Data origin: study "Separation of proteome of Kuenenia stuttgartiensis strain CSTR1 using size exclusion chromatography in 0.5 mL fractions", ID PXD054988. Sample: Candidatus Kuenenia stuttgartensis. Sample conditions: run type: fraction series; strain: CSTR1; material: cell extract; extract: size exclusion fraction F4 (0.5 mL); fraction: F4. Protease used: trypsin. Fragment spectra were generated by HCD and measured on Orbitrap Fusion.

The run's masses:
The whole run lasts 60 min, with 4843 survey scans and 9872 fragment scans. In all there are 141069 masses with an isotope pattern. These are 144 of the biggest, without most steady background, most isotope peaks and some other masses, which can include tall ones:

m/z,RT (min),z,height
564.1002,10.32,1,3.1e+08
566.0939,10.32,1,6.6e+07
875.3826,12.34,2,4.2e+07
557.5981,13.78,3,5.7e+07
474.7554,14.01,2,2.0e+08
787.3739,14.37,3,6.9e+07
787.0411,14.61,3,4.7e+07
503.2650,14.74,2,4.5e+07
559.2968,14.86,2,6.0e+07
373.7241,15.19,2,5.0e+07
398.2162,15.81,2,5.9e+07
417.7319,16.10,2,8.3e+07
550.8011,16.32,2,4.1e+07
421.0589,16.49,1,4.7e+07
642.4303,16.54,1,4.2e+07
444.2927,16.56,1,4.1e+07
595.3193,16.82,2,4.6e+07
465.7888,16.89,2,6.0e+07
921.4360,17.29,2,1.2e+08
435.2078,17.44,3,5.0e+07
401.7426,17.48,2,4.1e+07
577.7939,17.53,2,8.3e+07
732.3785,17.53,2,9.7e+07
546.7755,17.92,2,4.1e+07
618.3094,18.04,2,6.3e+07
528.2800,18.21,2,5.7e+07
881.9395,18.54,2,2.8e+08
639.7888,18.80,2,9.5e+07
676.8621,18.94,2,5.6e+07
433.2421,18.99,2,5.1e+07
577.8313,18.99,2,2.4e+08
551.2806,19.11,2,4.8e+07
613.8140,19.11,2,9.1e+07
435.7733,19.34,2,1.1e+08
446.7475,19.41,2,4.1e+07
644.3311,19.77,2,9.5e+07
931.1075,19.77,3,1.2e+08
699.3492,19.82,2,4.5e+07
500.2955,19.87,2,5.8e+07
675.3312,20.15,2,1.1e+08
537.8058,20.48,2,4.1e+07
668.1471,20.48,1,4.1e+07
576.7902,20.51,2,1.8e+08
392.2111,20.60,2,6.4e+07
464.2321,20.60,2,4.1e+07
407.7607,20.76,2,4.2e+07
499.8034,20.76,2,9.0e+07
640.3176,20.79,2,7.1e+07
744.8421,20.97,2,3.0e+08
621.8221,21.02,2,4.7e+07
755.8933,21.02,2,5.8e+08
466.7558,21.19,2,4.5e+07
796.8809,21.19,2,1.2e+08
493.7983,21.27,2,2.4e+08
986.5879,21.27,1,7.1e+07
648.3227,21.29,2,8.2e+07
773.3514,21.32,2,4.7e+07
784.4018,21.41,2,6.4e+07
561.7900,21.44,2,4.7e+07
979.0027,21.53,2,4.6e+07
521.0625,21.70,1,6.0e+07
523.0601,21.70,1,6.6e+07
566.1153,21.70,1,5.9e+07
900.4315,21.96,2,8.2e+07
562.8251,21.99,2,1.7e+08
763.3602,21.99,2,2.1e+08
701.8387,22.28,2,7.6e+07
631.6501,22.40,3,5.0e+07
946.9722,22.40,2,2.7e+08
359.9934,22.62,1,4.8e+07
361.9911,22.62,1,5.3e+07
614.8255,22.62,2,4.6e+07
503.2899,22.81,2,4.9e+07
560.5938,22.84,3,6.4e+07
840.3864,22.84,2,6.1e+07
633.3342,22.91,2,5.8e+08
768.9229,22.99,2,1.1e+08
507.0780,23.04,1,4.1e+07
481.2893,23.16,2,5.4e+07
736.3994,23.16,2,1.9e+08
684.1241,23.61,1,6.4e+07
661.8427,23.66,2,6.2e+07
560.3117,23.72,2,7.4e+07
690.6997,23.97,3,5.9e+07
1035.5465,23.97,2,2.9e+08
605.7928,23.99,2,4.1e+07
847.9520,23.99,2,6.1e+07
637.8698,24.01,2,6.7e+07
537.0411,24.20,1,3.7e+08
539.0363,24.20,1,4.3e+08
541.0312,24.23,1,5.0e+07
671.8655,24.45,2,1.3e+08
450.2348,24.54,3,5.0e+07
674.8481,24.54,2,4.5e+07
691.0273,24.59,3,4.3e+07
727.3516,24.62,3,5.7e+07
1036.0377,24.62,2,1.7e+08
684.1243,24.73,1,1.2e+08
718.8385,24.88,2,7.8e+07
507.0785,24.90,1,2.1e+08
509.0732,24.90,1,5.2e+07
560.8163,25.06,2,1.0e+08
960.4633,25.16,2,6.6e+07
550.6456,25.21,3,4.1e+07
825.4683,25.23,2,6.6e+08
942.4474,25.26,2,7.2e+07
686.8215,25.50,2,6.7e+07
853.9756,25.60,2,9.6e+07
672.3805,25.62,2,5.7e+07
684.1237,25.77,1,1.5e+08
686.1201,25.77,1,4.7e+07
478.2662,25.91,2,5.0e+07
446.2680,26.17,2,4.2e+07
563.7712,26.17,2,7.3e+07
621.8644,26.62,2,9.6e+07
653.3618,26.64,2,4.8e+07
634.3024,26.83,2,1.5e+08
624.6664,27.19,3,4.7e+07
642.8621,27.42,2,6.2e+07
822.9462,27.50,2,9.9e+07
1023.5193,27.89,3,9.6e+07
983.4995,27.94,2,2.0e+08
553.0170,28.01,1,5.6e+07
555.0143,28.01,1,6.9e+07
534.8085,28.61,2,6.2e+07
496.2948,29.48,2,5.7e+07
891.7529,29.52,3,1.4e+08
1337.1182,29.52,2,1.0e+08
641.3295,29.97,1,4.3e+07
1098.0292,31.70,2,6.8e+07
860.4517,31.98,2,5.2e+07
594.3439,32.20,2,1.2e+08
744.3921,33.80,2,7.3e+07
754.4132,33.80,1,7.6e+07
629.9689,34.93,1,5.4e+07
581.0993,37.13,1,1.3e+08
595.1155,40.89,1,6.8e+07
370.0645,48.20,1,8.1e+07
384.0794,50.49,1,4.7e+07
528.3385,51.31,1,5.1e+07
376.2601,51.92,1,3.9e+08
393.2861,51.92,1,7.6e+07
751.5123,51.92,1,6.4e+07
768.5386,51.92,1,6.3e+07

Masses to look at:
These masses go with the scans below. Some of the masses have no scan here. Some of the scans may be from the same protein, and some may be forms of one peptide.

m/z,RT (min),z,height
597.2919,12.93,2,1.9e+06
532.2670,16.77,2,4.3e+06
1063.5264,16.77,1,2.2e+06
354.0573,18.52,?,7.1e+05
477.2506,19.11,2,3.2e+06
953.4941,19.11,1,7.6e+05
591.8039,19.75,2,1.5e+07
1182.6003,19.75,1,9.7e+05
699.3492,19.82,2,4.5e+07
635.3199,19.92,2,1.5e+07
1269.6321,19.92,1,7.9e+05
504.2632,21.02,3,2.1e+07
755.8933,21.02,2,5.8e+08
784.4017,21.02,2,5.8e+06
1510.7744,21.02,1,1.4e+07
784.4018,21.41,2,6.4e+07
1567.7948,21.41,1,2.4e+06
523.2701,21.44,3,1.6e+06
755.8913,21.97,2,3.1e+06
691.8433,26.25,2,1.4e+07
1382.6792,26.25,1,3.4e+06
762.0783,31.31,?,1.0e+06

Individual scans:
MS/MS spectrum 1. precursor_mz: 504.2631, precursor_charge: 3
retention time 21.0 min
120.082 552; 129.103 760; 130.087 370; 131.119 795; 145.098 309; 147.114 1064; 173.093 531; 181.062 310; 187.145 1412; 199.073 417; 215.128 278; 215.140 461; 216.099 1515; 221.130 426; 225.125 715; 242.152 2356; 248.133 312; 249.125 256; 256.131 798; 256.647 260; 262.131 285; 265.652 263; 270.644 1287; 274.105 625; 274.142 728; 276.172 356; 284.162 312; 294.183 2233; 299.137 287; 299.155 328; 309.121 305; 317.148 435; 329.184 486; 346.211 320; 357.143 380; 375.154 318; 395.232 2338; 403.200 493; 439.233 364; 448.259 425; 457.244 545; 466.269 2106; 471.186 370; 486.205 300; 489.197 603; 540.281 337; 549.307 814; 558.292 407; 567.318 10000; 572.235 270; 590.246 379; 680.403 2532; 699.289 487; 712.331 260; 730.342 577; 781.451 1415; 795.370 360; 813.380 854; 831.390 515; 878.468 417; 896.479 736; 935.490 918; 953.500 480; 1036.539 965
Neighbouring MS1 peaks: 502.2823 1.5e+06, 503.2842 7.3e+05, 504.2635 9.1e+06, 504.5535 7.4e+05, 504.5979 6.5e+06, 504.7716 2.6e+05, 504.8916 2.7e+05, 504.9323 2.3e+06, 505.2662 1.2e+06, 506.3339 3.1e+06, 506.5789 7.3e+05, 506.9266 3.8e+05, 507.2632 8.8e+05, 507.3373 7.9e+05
Possible sequences: {"IQSQTGDTITATFK": "almost certain, 99%"}
Protein: S-layer protein (KsCSTR_09970, A0A6G7GLF5, Kuenenia stuttgartiensis)
Peak annotations:
y1 147.114
y2 294.183
y3 395.232
y4 466.269
y5 567.318
y5 2+ 284.162
y6 680.403
y7 781.451
y8 896.479
y9 953.500
b2 242.152
b3 329.184
b4 457.244
b5 558.292
b7 730.342
b8 831.390
y1-H2O 129.103
y1-NH3 130.087
y2-H2O 276.172
y4-H2O 448.259
y5-H2O 549.307
y8-H2O 878.468
y9-H2O 935.490
y10-H2O 1036.539
b2-NH3 225.125
b4-H2O 439.233
b5-H2O 540.281
b7-H2O 712.331
b8-H2O 813.380
int TA-CO 145.098
int TA 173.093
int TI-CO 187.145
int TI 215.140
int QS 216.099
int TF-CO 221.130
int TF 249.125
int TAT-H2O 256.131
int TGD 274.105
int TAT 274.142
int SQT-H2O 299.137
int SQT 317.148
int TGDT 375.154
immonium F 120.082

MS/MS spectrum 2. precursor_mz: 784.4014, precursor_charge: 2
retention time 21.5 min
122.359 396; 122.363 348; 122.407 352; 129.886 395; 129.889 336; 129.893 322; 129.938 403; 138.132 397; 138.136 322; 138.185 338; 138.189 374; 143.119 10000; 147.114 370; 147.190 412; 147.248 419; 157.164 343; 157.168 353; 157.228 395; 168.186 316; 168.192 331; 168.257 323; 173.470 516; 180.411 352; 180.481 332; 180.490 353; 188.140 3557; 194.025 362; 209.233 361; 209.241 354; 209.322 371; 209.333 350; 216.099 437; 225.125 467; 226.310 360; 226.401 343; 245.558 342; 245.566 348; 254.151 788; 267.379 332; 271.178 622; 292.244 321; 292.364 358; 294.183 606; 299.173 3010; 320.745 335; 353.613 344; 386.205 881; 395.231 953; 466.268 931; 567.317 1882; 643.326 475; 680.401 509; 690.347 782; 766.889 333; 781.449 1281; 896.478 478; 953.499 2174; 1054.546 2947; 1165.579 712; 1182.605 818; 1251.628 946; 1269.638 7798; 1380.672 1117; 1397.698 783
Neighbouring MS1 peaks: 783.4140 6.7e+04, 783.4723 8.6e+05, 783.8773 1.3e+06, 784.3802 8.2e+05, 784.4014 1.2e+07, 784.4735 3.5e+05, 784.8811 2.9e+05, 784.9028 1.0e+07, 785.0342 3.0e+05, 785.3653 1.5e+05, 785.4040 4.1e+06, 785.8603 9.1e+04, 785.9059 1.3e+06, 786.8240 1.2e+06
Relative to scan 1, the neutral mass is about 57.02 Da heavier. Shared peaks include scan 1's y2, y3, y4, y5, y6, y7, y8 and y9. Moved by the same mass: scan 1's b2 to 299.173, b3 to 386.205.
Possible sequences: {"(cam)-IQSQTGDTITATFK": "highly likely, 85%"}
Protein: S-layer protein (KsCSTR_09970, A0A6G7GLF5, Kuenenia stuttgartiensis)
Peak annotations:
y1 147.114
y2 294.183
y3 395.231
y4 466.268
y5 567.317
y6 680.401
y7 781.449
y8 896.478
y9 953.499
y10 1054.546
y11 1182.605
y12 1269.638
y13 1397.698
b2 299.173
b3 386.205
y11-NH3 1165.579
y12-H2O 1251.628
y13-NH3 1380.672
y13-H2O 2+ 690.347
a1 143.119
a2 271.178
int QS 216.099

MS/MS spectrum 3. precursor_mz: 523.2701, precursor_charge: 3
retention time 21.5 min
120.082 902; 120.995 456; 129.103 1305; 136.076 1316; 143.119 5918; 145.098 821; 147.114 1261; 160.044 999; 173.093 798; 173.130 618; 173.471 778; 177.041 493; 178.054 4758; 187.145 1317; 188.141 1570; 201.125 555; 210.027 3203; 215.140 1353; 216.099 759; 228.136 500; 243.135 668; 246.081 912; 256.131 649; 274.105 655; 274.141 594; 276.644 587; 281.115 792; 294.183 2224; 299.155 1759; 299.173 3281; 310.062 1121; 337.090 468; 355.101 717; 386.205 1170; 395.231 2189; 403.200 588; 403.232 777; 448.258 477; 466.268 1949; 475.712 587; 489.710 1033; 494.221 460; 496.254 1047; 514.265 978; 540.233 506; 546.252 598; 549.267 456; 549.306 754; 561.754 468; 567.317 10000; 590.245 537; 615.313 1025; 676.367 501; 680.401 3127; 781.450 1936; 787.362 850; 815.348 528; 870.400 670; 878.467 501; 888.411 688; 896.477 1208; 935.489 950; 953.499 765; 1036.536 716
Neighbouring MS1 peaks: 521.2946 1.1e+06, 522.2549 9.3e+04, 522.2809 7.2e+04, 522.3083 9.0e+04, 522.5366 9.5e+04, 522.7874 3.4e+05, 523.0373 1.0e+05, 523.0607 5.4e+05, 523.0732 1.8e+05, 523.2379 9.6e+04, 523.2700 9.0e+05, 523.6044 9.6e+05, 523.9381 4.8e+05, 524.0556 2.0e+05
Same neutral mass as scan 2, at another charge and at about the same time. The peaks in common include that scan's y2, y3, y4, y5, y6, y7, y8 and y9.
Possible sequences: {"(cam)-IQSQTGDTITATFK": "more likely than not, 75%"}
Protein: S-layer protein (KsCSTR_09970, A0A6G7GLF5, Kuenenia stuttgartiensis), if the peptide is right
Peak annotations:
y1 147.114
y2 294.183
y3 395.231
y4 466.268
y5 567.317
y6 680.401
y7 781.450
y8 896.477
y9 953.499
b2 299.173
b3 386.205
b4 514.265
b5 615.313
b7 787.362
b8 888.411
y1-H2O 129.103
y4-H2O 448.258
y5-H2O 549.306
y8-H2O 878.467
y9-H2O 935.489
y10-H2O 1036.536
b4-H2O 496.254
b8-H2O 870.400
a1 143.119
int TA-CO 145.098
int TA 173.093
int TI-CO 187.145
int TI 215.140
int QS 216.099
int TAT-H2O 256.131
int TGD 274.105
int TAT 274.141
immonium F 120.082

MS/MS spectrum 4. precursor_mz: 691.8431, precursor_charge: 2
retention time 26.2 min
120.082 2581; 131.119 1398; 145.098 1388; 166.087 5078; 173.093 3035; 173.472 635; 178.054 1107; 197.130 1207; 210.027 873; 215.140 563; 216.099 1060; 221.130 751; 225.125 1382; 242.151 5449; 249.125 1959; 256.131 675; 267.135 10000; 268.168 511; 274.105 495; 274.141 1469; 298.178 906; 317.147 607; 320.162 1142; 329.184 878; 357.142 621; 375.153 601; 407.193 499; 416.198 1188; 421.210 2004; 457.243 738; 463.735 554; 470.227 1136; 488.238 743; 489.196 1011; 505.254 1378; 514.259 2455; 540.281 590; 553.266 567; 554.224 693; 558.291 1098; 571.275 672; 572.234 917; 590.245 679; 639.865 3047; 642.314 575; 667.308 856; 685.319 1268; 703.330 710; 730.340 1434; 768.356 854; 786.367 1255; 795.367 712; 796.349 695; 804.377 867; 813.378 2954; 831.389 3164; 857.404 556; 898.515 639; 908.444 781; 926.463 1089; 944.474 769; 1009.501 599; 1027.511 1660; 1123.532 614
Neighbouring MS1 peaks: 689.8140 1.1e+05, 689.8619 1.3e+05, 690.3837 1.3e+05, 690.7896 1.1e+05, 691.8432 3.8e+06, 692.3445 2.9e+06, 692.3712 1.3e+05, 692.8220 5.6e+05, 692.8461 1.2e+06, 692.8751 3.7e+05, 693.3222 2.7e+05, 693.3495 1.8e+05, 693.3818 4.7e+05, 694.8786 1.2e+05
Against scan 1, this peptide measures about 128.10 Da lighter. Shared peaks include scan 1's b2, b3, b4, b5, b7 and b8. Shifted by that mass: scan 1's y2 to 166.087 (y1 here), y3 to 267.135 (y2 here).
Possible sequences: {"IQSQTGDTITATF": "almost certain, 99%"}
Protein: S-layer protein (KsCSTR_09970, A0A6G7GLF5, Kuenenia stuttgartiensis)
Peak annotations:
y1 166.087
y2 267.135
b2 242.151
b3 329.184
b4 457.243
b5 558.291
b7 730.340
b8 831.389
b9 944.474
y2-H2O 249.125
y3-H2O 320.162
y4-H2O 421.210
y9-H2O 908.444
y11-H2O 1123.532
b2-NH3 225.125
b5-H2O 540.281
b8-H2O 813.378
b10-H2O 1027.511
int TA-CO 145.098
int TA 173.093
int TI-H2O 197.130
int TI 215.140
int QS 216.099
int TAT-H2O 256.131
int TGD 274.105
int TAT 274.141
int SQT 317.147
int TGDT 375.153
immonium F 120.082

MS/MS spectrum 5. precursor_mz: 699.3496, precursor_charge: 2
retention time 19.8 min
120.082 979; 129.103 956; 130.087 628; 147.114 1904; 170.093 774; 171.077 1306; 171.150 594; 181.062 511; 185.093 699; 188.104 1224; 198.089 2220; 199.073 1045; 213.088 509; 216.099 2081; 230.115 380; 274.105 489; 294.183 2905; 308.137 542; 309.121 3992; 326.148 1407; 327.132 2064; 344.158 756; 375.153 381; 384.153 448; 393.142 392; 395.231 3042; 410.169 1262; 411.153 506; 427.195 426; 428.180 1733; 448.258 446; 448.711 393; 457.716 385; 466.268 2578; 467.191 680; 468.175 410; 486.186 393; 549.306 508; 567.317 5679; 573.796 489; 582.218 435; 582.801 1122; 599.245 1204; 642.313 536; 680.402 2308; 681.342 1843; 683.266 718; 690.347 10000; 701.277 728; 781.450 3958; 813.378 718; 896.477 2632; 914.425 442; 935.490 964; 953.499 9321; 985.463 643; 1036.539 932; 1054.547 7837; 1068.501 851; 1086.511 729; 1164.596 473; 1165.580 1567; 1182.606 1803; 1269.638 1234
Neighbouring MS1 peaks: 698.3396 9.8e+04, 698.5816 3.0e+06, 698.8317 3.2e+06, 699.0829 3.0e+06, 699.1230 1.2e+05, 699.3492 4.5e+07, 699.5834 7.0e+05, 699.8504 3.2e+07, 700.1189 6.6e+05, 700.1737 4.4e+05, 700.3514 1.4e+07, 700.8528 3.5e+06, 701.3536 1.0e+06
Relative to scan 1, the neutral mass is about 113.08 Da lighter. Recurring here: that scan's y2, y3, y4, y5, y6, y7, y8 and y9. Moved by the same mass: scan 1's b3 to 216.099 (b2 here), b4 to 344.158 (b3 here).
Possible sequences: {"QSQTGDTITATFK": "almost certain, 99%"}
Protein: S-layer protein (KsCSTR_09970, A0A6G7GLF5, Kuenenia stuttgartiensis)
Peak annotations:
y1 147.114
y2 294.183
y3 395.231
y4 466.268
y5 567.317
y6 680.402
y7 781.450
y8 896.477
y9 953.499
y10 1054.547
y11 1182.606
y12 1269.638
b2 216.099
b3 344.158
y1-H2O 129.103
y1-NH3 130.087
y4-H2O 448.258
y5-H2O 549.306
y9-H2O 935.490
y10-H2O 1036.539
y11-H2O 1164.596
y11-NH3 1165.580
y11-H2O 2+ 582.801
b2-H2O 198.089
b2-NH3 199.073
b3-H2O 326.148
b3-NH3 327.132
b4-H2O 427.195
b4-NH3 428.180
b6-H2O 599.245
b7-NH3 701.277
b8-H2O 813.378
b9-H2O 914.425
b10-H2O 985.463
b11-H2O 1086.511
a2 188.104
prec-H2O 2+ 690.347
int QT 230.115
int TGD 274.105
int TGDT 375.153
immonium F 120.082

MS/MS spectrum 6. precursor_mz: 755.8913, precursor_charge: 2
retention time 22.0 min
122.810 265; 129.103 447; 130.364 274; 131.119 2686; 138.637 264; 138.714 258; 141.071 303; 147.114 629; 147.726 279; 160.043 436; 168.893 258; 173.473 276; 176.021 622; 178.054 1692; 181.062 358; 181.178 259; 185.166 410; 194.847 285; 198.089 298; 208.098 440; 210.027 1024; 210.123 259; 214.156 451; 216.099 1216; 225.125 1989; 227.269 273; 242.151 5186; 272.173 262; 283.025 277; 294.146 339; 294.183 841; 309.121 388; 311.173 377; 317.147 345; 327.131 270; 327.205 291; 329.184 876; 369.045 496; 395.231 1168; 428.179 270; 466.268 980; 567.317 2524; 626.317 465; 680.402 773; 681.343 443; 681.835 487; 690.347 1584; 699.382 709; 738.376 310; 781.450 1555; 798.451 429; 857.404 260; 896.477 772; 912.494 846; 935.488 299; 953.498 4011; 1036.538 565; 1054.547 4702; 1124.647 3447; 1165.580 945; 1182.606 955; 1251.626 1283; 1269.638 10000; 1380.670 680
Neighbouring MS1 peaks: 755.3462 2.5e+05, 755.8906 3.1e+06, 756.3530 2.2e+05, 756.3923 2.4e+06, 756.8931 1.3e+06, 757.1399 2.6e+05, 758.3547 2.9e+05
The same neutral mass as scan 1, in a different charge state. Recurring here: that scan's y2, y3, y4, y5, y6, y7, y8 and y9.
Possible sequences: {"IQSQTGDTITATFK": "almost certain, 99%"}
Protein: S-layer protein (KsCSTR_09970, A0A6G7GLF5, Kuenenia stuttgartiensis)
Peak annotations:
y1 147.114
y2 294.183
y3 395.231
y4 466.268
y5 567.317
y6 680.402
y7 781.450
y8 896.477
y9 953.498
y10 1054.547
y11 1182.606
y12 1269.638
b2 242.151
b3 329.184
y1-H2O 129.103
y9-H2O 935.488
y10-H2O 1036.538
y11-NH3 1165.580
y12-H2O 1251.626
y12-H2O 2+ 626.317
y13-NH3 1380.670
y13-H2O 2+ 690.347
b2-NH3 225.125
b3-H2O 311.173
a2 214.156
int QS-H2O 198.089
int QS 216.099
int SQT 317.147

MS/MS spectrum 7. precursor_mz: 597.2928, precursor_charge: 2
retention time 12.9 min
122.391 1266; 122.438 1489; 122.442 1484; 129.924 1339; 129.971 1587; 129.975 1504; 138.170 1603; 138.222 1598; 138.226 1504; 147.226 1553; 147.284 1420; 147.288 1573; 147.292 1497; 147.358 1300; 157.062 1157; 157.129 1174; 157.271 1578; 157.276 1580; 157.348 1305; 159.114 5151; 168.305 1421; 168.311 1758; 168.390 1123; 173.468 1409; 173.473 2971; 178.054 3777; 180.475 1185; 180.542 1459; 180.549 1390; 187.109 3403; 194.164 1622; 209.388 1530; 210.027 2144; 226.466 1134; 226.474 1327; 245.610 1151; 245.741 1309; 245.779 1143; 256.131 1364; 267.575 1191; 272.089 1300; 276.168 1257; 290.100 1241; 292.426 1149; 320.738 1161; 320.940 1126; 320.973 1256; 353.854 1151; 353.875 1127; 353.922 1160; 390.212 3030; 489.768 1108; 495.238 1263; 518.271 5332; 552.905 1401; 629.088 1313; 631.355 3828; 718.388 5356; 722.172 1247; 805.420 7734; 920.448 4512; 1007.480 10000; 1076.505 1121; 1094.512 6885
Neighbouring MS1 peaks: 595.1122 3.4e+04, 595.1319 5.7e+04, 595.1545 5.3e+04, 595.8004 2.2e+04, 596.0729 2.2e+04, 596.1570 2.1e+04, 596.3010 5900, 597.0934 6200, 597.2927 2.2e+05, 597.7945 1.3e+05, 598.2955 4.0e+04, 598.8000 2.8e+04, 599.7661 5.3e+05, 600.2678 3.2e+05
Possible sequences: {"VSSDSSLQNTR": "almost certain, 99%"}
Protein: S-layer protein (KsCSTR_09970, A0A6G7GLF5, Kuenenia stuttgartiensis)
Peak annotations:
y2 276.168
y3 390.212
y4 518.271
y5 631.355
y6 718.388
y7 805.420
y8 920.448
y9 1007.480
y10 1094.512
b2 187.109
y9-H2O 2+ 495.238
y10-H2O 1076.505
b3-H2O 256.131
a2 159.114
int SSD-H2O 272.089
int SSD 290.100

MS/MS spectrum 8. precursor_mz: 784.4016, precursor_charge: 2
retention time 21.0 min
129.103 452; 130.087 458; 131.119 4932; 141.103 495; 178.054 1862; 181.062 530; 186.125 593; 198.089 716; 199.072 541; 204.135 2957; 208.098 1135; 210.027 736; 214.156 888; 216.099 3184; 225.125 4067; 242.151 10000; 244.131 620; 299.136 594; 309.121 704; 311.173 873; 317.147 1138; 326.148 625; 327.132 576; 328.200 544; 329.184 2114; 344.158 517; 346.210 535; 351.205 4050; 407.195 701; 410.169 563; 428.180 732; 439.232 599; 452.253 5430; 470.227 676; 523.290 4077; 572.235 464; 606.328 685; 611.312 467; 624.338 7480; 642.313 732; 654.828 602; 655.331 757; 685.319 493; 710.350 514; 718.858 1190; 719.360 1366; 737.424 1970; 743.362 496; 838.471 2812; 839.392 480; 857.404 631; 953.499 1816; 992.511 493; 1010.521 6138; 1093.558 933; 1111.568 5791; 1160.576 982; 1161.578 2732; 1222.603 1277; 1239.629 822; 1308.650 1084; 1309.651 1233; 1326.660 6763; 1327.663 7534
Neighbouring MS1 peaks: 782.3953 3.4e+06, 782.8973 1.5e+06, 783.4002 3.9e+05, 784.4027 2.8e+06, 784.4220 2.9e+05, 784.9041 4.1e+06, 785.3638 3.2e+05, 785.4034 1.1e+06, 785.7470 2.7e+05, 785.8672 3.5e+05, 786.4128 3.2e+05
Possible sequences: none found

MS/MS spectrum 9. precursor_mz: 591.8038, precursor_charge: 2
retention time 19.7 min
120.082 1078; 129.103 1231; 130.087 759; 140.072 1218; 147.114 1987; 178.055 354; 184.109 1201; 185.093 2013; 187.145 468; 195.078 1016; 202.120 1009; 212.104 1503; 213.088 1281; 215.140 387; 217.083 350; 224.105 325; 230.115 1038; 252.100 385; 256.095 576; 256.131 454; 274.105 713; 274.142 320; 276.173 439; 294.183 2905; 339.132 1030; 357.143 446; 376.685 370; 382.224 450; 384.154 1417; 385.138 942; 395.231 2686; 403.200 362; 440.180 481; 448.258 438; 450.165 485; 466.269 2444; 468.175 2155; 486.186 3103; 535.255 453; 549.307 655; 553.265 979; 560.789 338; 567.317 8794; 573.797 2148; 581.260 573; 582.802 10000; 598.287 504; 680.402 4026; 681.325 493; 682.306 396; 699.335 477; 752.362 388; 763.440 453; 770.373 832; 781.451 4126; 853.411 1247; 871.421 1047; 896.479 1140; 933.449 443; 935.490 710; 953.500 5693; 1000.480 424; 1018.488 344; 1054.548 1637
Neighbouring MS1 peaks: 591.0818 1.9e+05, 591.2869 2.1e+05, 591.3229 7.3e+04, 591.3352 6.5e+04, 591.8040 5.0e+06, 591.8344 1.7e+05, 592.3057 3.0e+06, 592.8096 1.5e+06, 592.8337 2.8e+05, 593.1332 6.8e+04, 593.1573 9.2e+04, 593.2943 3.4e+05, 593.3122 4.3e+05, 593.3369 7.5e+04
Relative to scan 5, the neutral mass is about 215.09 Da lighter. The peaks in common include that scan's y3, y4, y5, y6, y7, y8, y9 and y10.
Possible sequences: {"QTGDTITATFK": "almost certain, 99%"}
Protein: S-layer protein (KsCSTR_09970, A0A6G7GLF5, Kuenenia stuttgartiensis)
Peak annotations:
y1 147.114
y2 294.183
y3 395.231
y4 466.269
y5 567.317
y6 680.402
y7 781.451
y8 896.479
y9 953.500
y10 1054.548
b2 230.115
y1-H2O 129.103
y1-NH3 130.087
y2-H2O 276.173
y4-H2O 448.258
y5-H2O 549.307
y7-H2O 763.440
y7-H2O 2+ 382.224
y9-H2O 935.490
b2-H2O 212.104
b2-NH3 213.088
b4-H2O 384.154
b4-NH3 385.138
b5-NH3 486.186
b6-H2O 598.287
b7-H2O 699.335
b8-H2O 770.373
b9-H2O 871.421
b10-H2O 1018.488
a2 202.120
prec-H2O 2+ 582.802
int TI-CO 187.145
int TI 215.140
int DT 217.083
int TGD-H2O 256.095
int TAT-H2O 256.131
int TGD 274.105
int TAT 274.142
immonium F 120.082

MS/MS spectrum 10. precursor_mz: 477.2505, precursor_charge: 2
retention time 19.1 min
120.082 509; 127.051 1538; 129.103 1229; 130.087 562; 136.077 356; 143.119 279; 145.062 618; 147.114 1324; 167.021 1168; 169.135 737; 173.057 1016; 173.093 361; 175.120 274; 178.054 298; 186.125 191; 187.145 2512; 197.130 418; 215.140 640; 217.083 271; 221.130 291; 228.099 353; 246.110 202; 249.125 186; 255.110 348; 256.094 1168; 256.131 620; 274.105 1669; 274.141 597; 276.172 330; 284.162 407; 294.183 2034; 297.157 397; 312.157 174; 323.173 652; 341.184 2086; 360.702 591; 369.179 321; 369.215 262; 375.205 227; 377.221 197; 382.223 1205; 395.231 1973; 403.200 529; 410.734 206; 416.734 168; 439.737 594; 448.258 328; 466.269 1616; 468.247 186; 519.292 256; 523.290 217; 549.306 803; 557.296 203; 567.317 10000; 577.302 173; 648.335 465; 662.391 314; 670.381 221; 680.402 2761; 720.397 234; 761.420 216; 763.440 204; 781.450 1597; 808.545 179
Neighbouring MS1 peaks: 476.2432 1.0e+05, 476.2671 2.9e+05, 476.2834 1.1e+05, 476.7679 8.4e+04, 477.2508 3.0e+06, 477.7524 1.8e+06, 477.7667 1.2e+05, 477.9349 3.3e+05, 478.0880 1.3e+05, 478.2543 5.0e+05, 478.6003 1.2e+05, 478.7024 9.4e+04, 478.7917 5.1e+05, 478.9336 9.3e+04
Relative to scan 9, the neutral mass is about 229.11 Da lighter. Recurring here: scan 9's y1, y2, y3, y4, y5, y6 and y7.
Possible sequences: {"GDTITATFK": "almost certain, 99%"}
Protein: S-layer protein (KsCSTR_09970, A0A6G7GLF5, Kuenenia stuttgartiensis)
Peak annotations:
y1 147.114
y2 294.183
y3 395.231
y4 466.269
y5 567.317
y5 2+ 284.162
y6 680.402
y7 781.450
b2 173.057
b3 274.105
y1-H2O 129.103
y1-NH3 130.087
y2-H2O 276.172
y3-H2O 377.221
y4-H2O 448.258
y5-H2O 549.306
y6-H2O 662.391
y7-H2O 763.440
y7-H2O 2+ 382.223
y8-H2O 2+ 439.737
b3-H2O 256.094
b4-H2O 369.179
a2 145.062
a3 246.110
prec-H2O 2+ 468.247
int TA 173.093
int TI-CO 187.145
int TI-H2O 197.130
int TI 215.140
int DT 217.083
int TF-CO 221.130
int TF 249.125
int TAT-H2O 256.131
int TAT 274.141
immonium F 120.082

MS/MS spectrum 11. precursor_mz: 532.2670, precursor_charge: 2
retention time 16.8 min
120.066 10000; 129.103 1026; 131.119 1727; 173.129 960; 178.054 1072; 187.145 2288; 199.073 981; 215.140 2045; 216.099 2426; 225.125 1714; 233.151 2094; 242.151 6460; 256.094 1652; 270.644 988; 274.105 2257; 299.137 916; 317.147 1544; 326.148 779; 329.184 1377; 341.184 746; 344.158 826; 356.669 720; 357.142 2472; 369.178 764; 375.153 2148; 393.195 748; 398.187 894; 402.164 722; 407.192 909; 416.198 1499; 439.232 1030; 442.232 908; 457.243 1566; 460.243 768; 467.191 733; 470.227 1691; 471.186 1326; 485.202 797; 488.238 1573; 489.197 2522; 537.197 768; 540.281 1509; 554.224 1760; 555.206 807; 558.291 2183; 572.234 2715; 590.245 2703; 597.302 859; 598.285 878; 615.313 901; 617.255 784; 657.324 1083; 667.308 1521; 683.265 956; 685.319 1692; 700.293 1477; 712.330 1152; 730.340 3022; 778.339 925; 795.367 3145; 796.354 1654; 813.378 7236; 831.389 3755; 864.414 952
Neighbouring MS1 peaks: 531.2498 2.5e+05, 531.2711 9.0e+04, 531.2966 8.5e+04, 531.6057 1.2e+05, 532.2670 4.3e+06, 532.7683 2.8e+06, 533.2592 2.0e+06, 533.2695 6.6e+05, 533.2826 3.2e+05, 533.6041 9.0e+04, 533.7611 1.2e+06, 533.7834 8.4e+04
Compared with scan 4, this peptide measures about 319.15 Da lighter. Recurring here: that scan's b2, b3, b4, b5, b7 and b8.
Possible sequences: {"IQSQTGDTIT": "almost certain, 99%"}
Protein: S-layer protein (KsCSTR_09970, A0A6G7GLF5, Kuenenia stuttgartiensis)
Peak annotations:
y1 120.066
y2 233.151
b2 242.151
b3 329.184
b4 457.243
b5 558.291
b6 615.313
b7 730.340
b8 831.389
y2-H2O 215.140
y5-H2O 488.238
b2-NH3 225.125
b4-H2O 439.232
b5-H2O 540.281
b6-H2O 597.302
b6-NH3 598.285
b7-H2O 712.330
b8-H2O 813.378
int QS 216.099
int TGD-H2O 256.094
int TGD 274.105
int SQT-H2O 299.137
int SQT 317.147
int QSQ-H2O 326.148
int QSQ 344.158
int TGDT 375.153
int QTGD 402.164

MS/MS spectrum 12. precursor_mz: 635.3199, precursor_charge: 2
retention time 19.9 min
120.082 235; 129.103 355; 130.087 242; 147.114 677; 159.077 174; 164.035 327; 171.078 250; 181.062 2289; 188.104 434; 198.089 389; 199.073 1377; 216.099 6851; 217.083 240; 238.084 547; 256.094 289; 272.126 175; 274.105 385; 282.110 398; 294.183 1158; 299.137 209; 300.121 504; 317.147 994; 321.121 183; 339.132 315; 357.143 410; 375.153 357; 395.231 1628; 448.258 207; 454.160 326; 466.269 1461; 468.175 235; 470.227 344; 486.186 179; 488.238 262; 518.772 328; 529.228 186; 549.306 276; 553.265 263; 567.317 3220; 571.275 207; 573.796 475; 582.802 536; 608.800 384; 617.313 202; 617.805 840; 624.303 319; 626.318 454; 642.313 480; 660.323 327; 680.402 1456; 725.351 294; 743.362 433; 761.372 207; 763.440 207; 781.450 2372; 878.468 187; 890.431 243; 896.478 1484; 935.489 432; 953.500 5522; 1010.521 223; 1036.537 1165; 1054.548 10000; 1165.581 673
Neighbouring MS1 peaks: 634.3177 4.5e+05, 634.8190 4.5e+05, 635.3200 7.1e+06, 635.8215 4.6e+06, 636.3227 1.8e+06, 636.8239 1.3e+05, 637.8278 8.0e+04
Relative to scan 9, this peptide measures about 87.03 Da heavier. Recurring here: that scan's y3, y4, y5, y6, y7, y8, y9 and y10. Shifted by that mass: that scan's b2 to 317.147 (b3 here).
Possible sequences: {"SQTGDTITATFK": "almost certain, 99%"}
Protein: S-layer protein (KsCSTR_09970, A0A6G7GLF5, Kuenenia stuttgartiensis)
Peak annotations:
y1 147.114
y2 294.183
y3 395.231
y4 466.269
y5 567.317
y6 680.402
y7 781.450
y8 896.478
y9 953.500
y10 1054.548
b2 216.099
b3 317.147
y1-H2O 129.103
y1-NH3 130.087
y4-H2O 448.258
y5-H2O 549.306
y7-H2O 763.440
y8-H2O 878.468
y9-H2O 935.489
y10-H2O 1036.537
y10-H2O 2+ 518.772
y11-NH3 1165.581
y11-H2O 2+ 582.802
b2-H2O 198.089
b2-NH3 199.073
b3-H2O 299.137
b3-NH3 300.121
b4-NH3 357.143
a2 188.104
prec-H2O 2+ 626.318
int TG 159.077
int DT 217.083
int TGD-H2O 256.094
int TGD 274.105
int TGDT 375.153
immonium F 120.082

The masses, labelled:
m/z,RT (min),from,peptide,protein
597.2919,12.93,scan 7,VSSDSSLQNTR,S-layer protein (A0A6G7GLF5)
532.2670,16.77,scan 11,IQSQTGDTIT,S-layer protein (A0A6G7GLF5)
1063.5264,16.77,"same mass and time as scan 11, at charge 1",IQSQTGDTIT,S-layer protein (A0A6G7GLF5)
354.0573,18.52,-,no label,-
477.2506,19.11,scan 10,GDTITATFK,S-layer protein (A0A6G7GLF5)
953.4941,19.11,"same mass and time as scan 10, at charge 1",GDTITATFK,S-layer protein (A0A6G7GLF5)
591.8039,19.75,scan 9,QTGDTITATFK,S-layer protein (A0A6G7GLF5)
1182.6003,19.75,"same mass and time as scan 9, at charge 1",QTGDTITATFK,S-layer protein (A0A6G7GLF5)
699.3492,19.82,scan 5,QSQTGDTITATFK,S-layer protein (A0A6G7GLF5)
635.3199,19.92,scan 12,SQTGDTITATFK,S-layer protein (A0A6G7GLF5)
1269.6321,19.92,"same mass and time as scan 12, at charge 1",SQTGDTITATFK,S-layer protein (A0A6G7GLF5)
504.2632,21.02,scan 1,IQSQTGDTITATFK,S-layer protein (A0A6G7GLF5)
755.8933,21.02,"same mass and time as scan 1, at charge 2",IQSQTGDTITATFK,S-layer protein (A0A6G7GLF5)
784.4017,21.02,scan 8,no label,-
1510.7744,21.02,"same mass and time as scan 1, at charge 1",IQSQTGDTITATFK,S-layer protein (A0A6G7GLF5)
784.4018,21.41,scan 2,(cam)-IQSQTGDTITATFK,S-layer protein (A0A6G7GLF5)
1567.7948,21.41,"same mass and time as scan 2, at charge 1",(cam)-IQSQTGDTITATFK,S-layer protein (A0A6G7GLF5)
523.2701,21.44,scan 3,(cam)-IQSQTGDTITATFK (uncertain),"S-layer protein (A0A6G7GLF5), if the peptide is right"
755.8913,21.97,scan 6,IQSQTGDTITATFK,S-layer protein (A0A6G7GLF5)
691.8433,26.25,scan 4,IQSQTGDTITATF,S-layer protein (A0A6G7GLF5)
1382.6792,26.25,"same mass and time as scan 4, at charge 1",IQSQTGDTITATF,S-layer protein (A0A6G7GLF5)
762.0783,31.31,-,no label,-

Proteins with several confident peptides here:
- Scans 1, 2, 4, 5, 6, 7, 9, 10, 11 and 12: 8 peptides of S-layer protein (KsCSTR_09970, A0A6G7GLF5, Kuenenia stuttgartiensis). These scans cover residues 1206-1230 of its 1563 residues. Scan 3 may belong here too.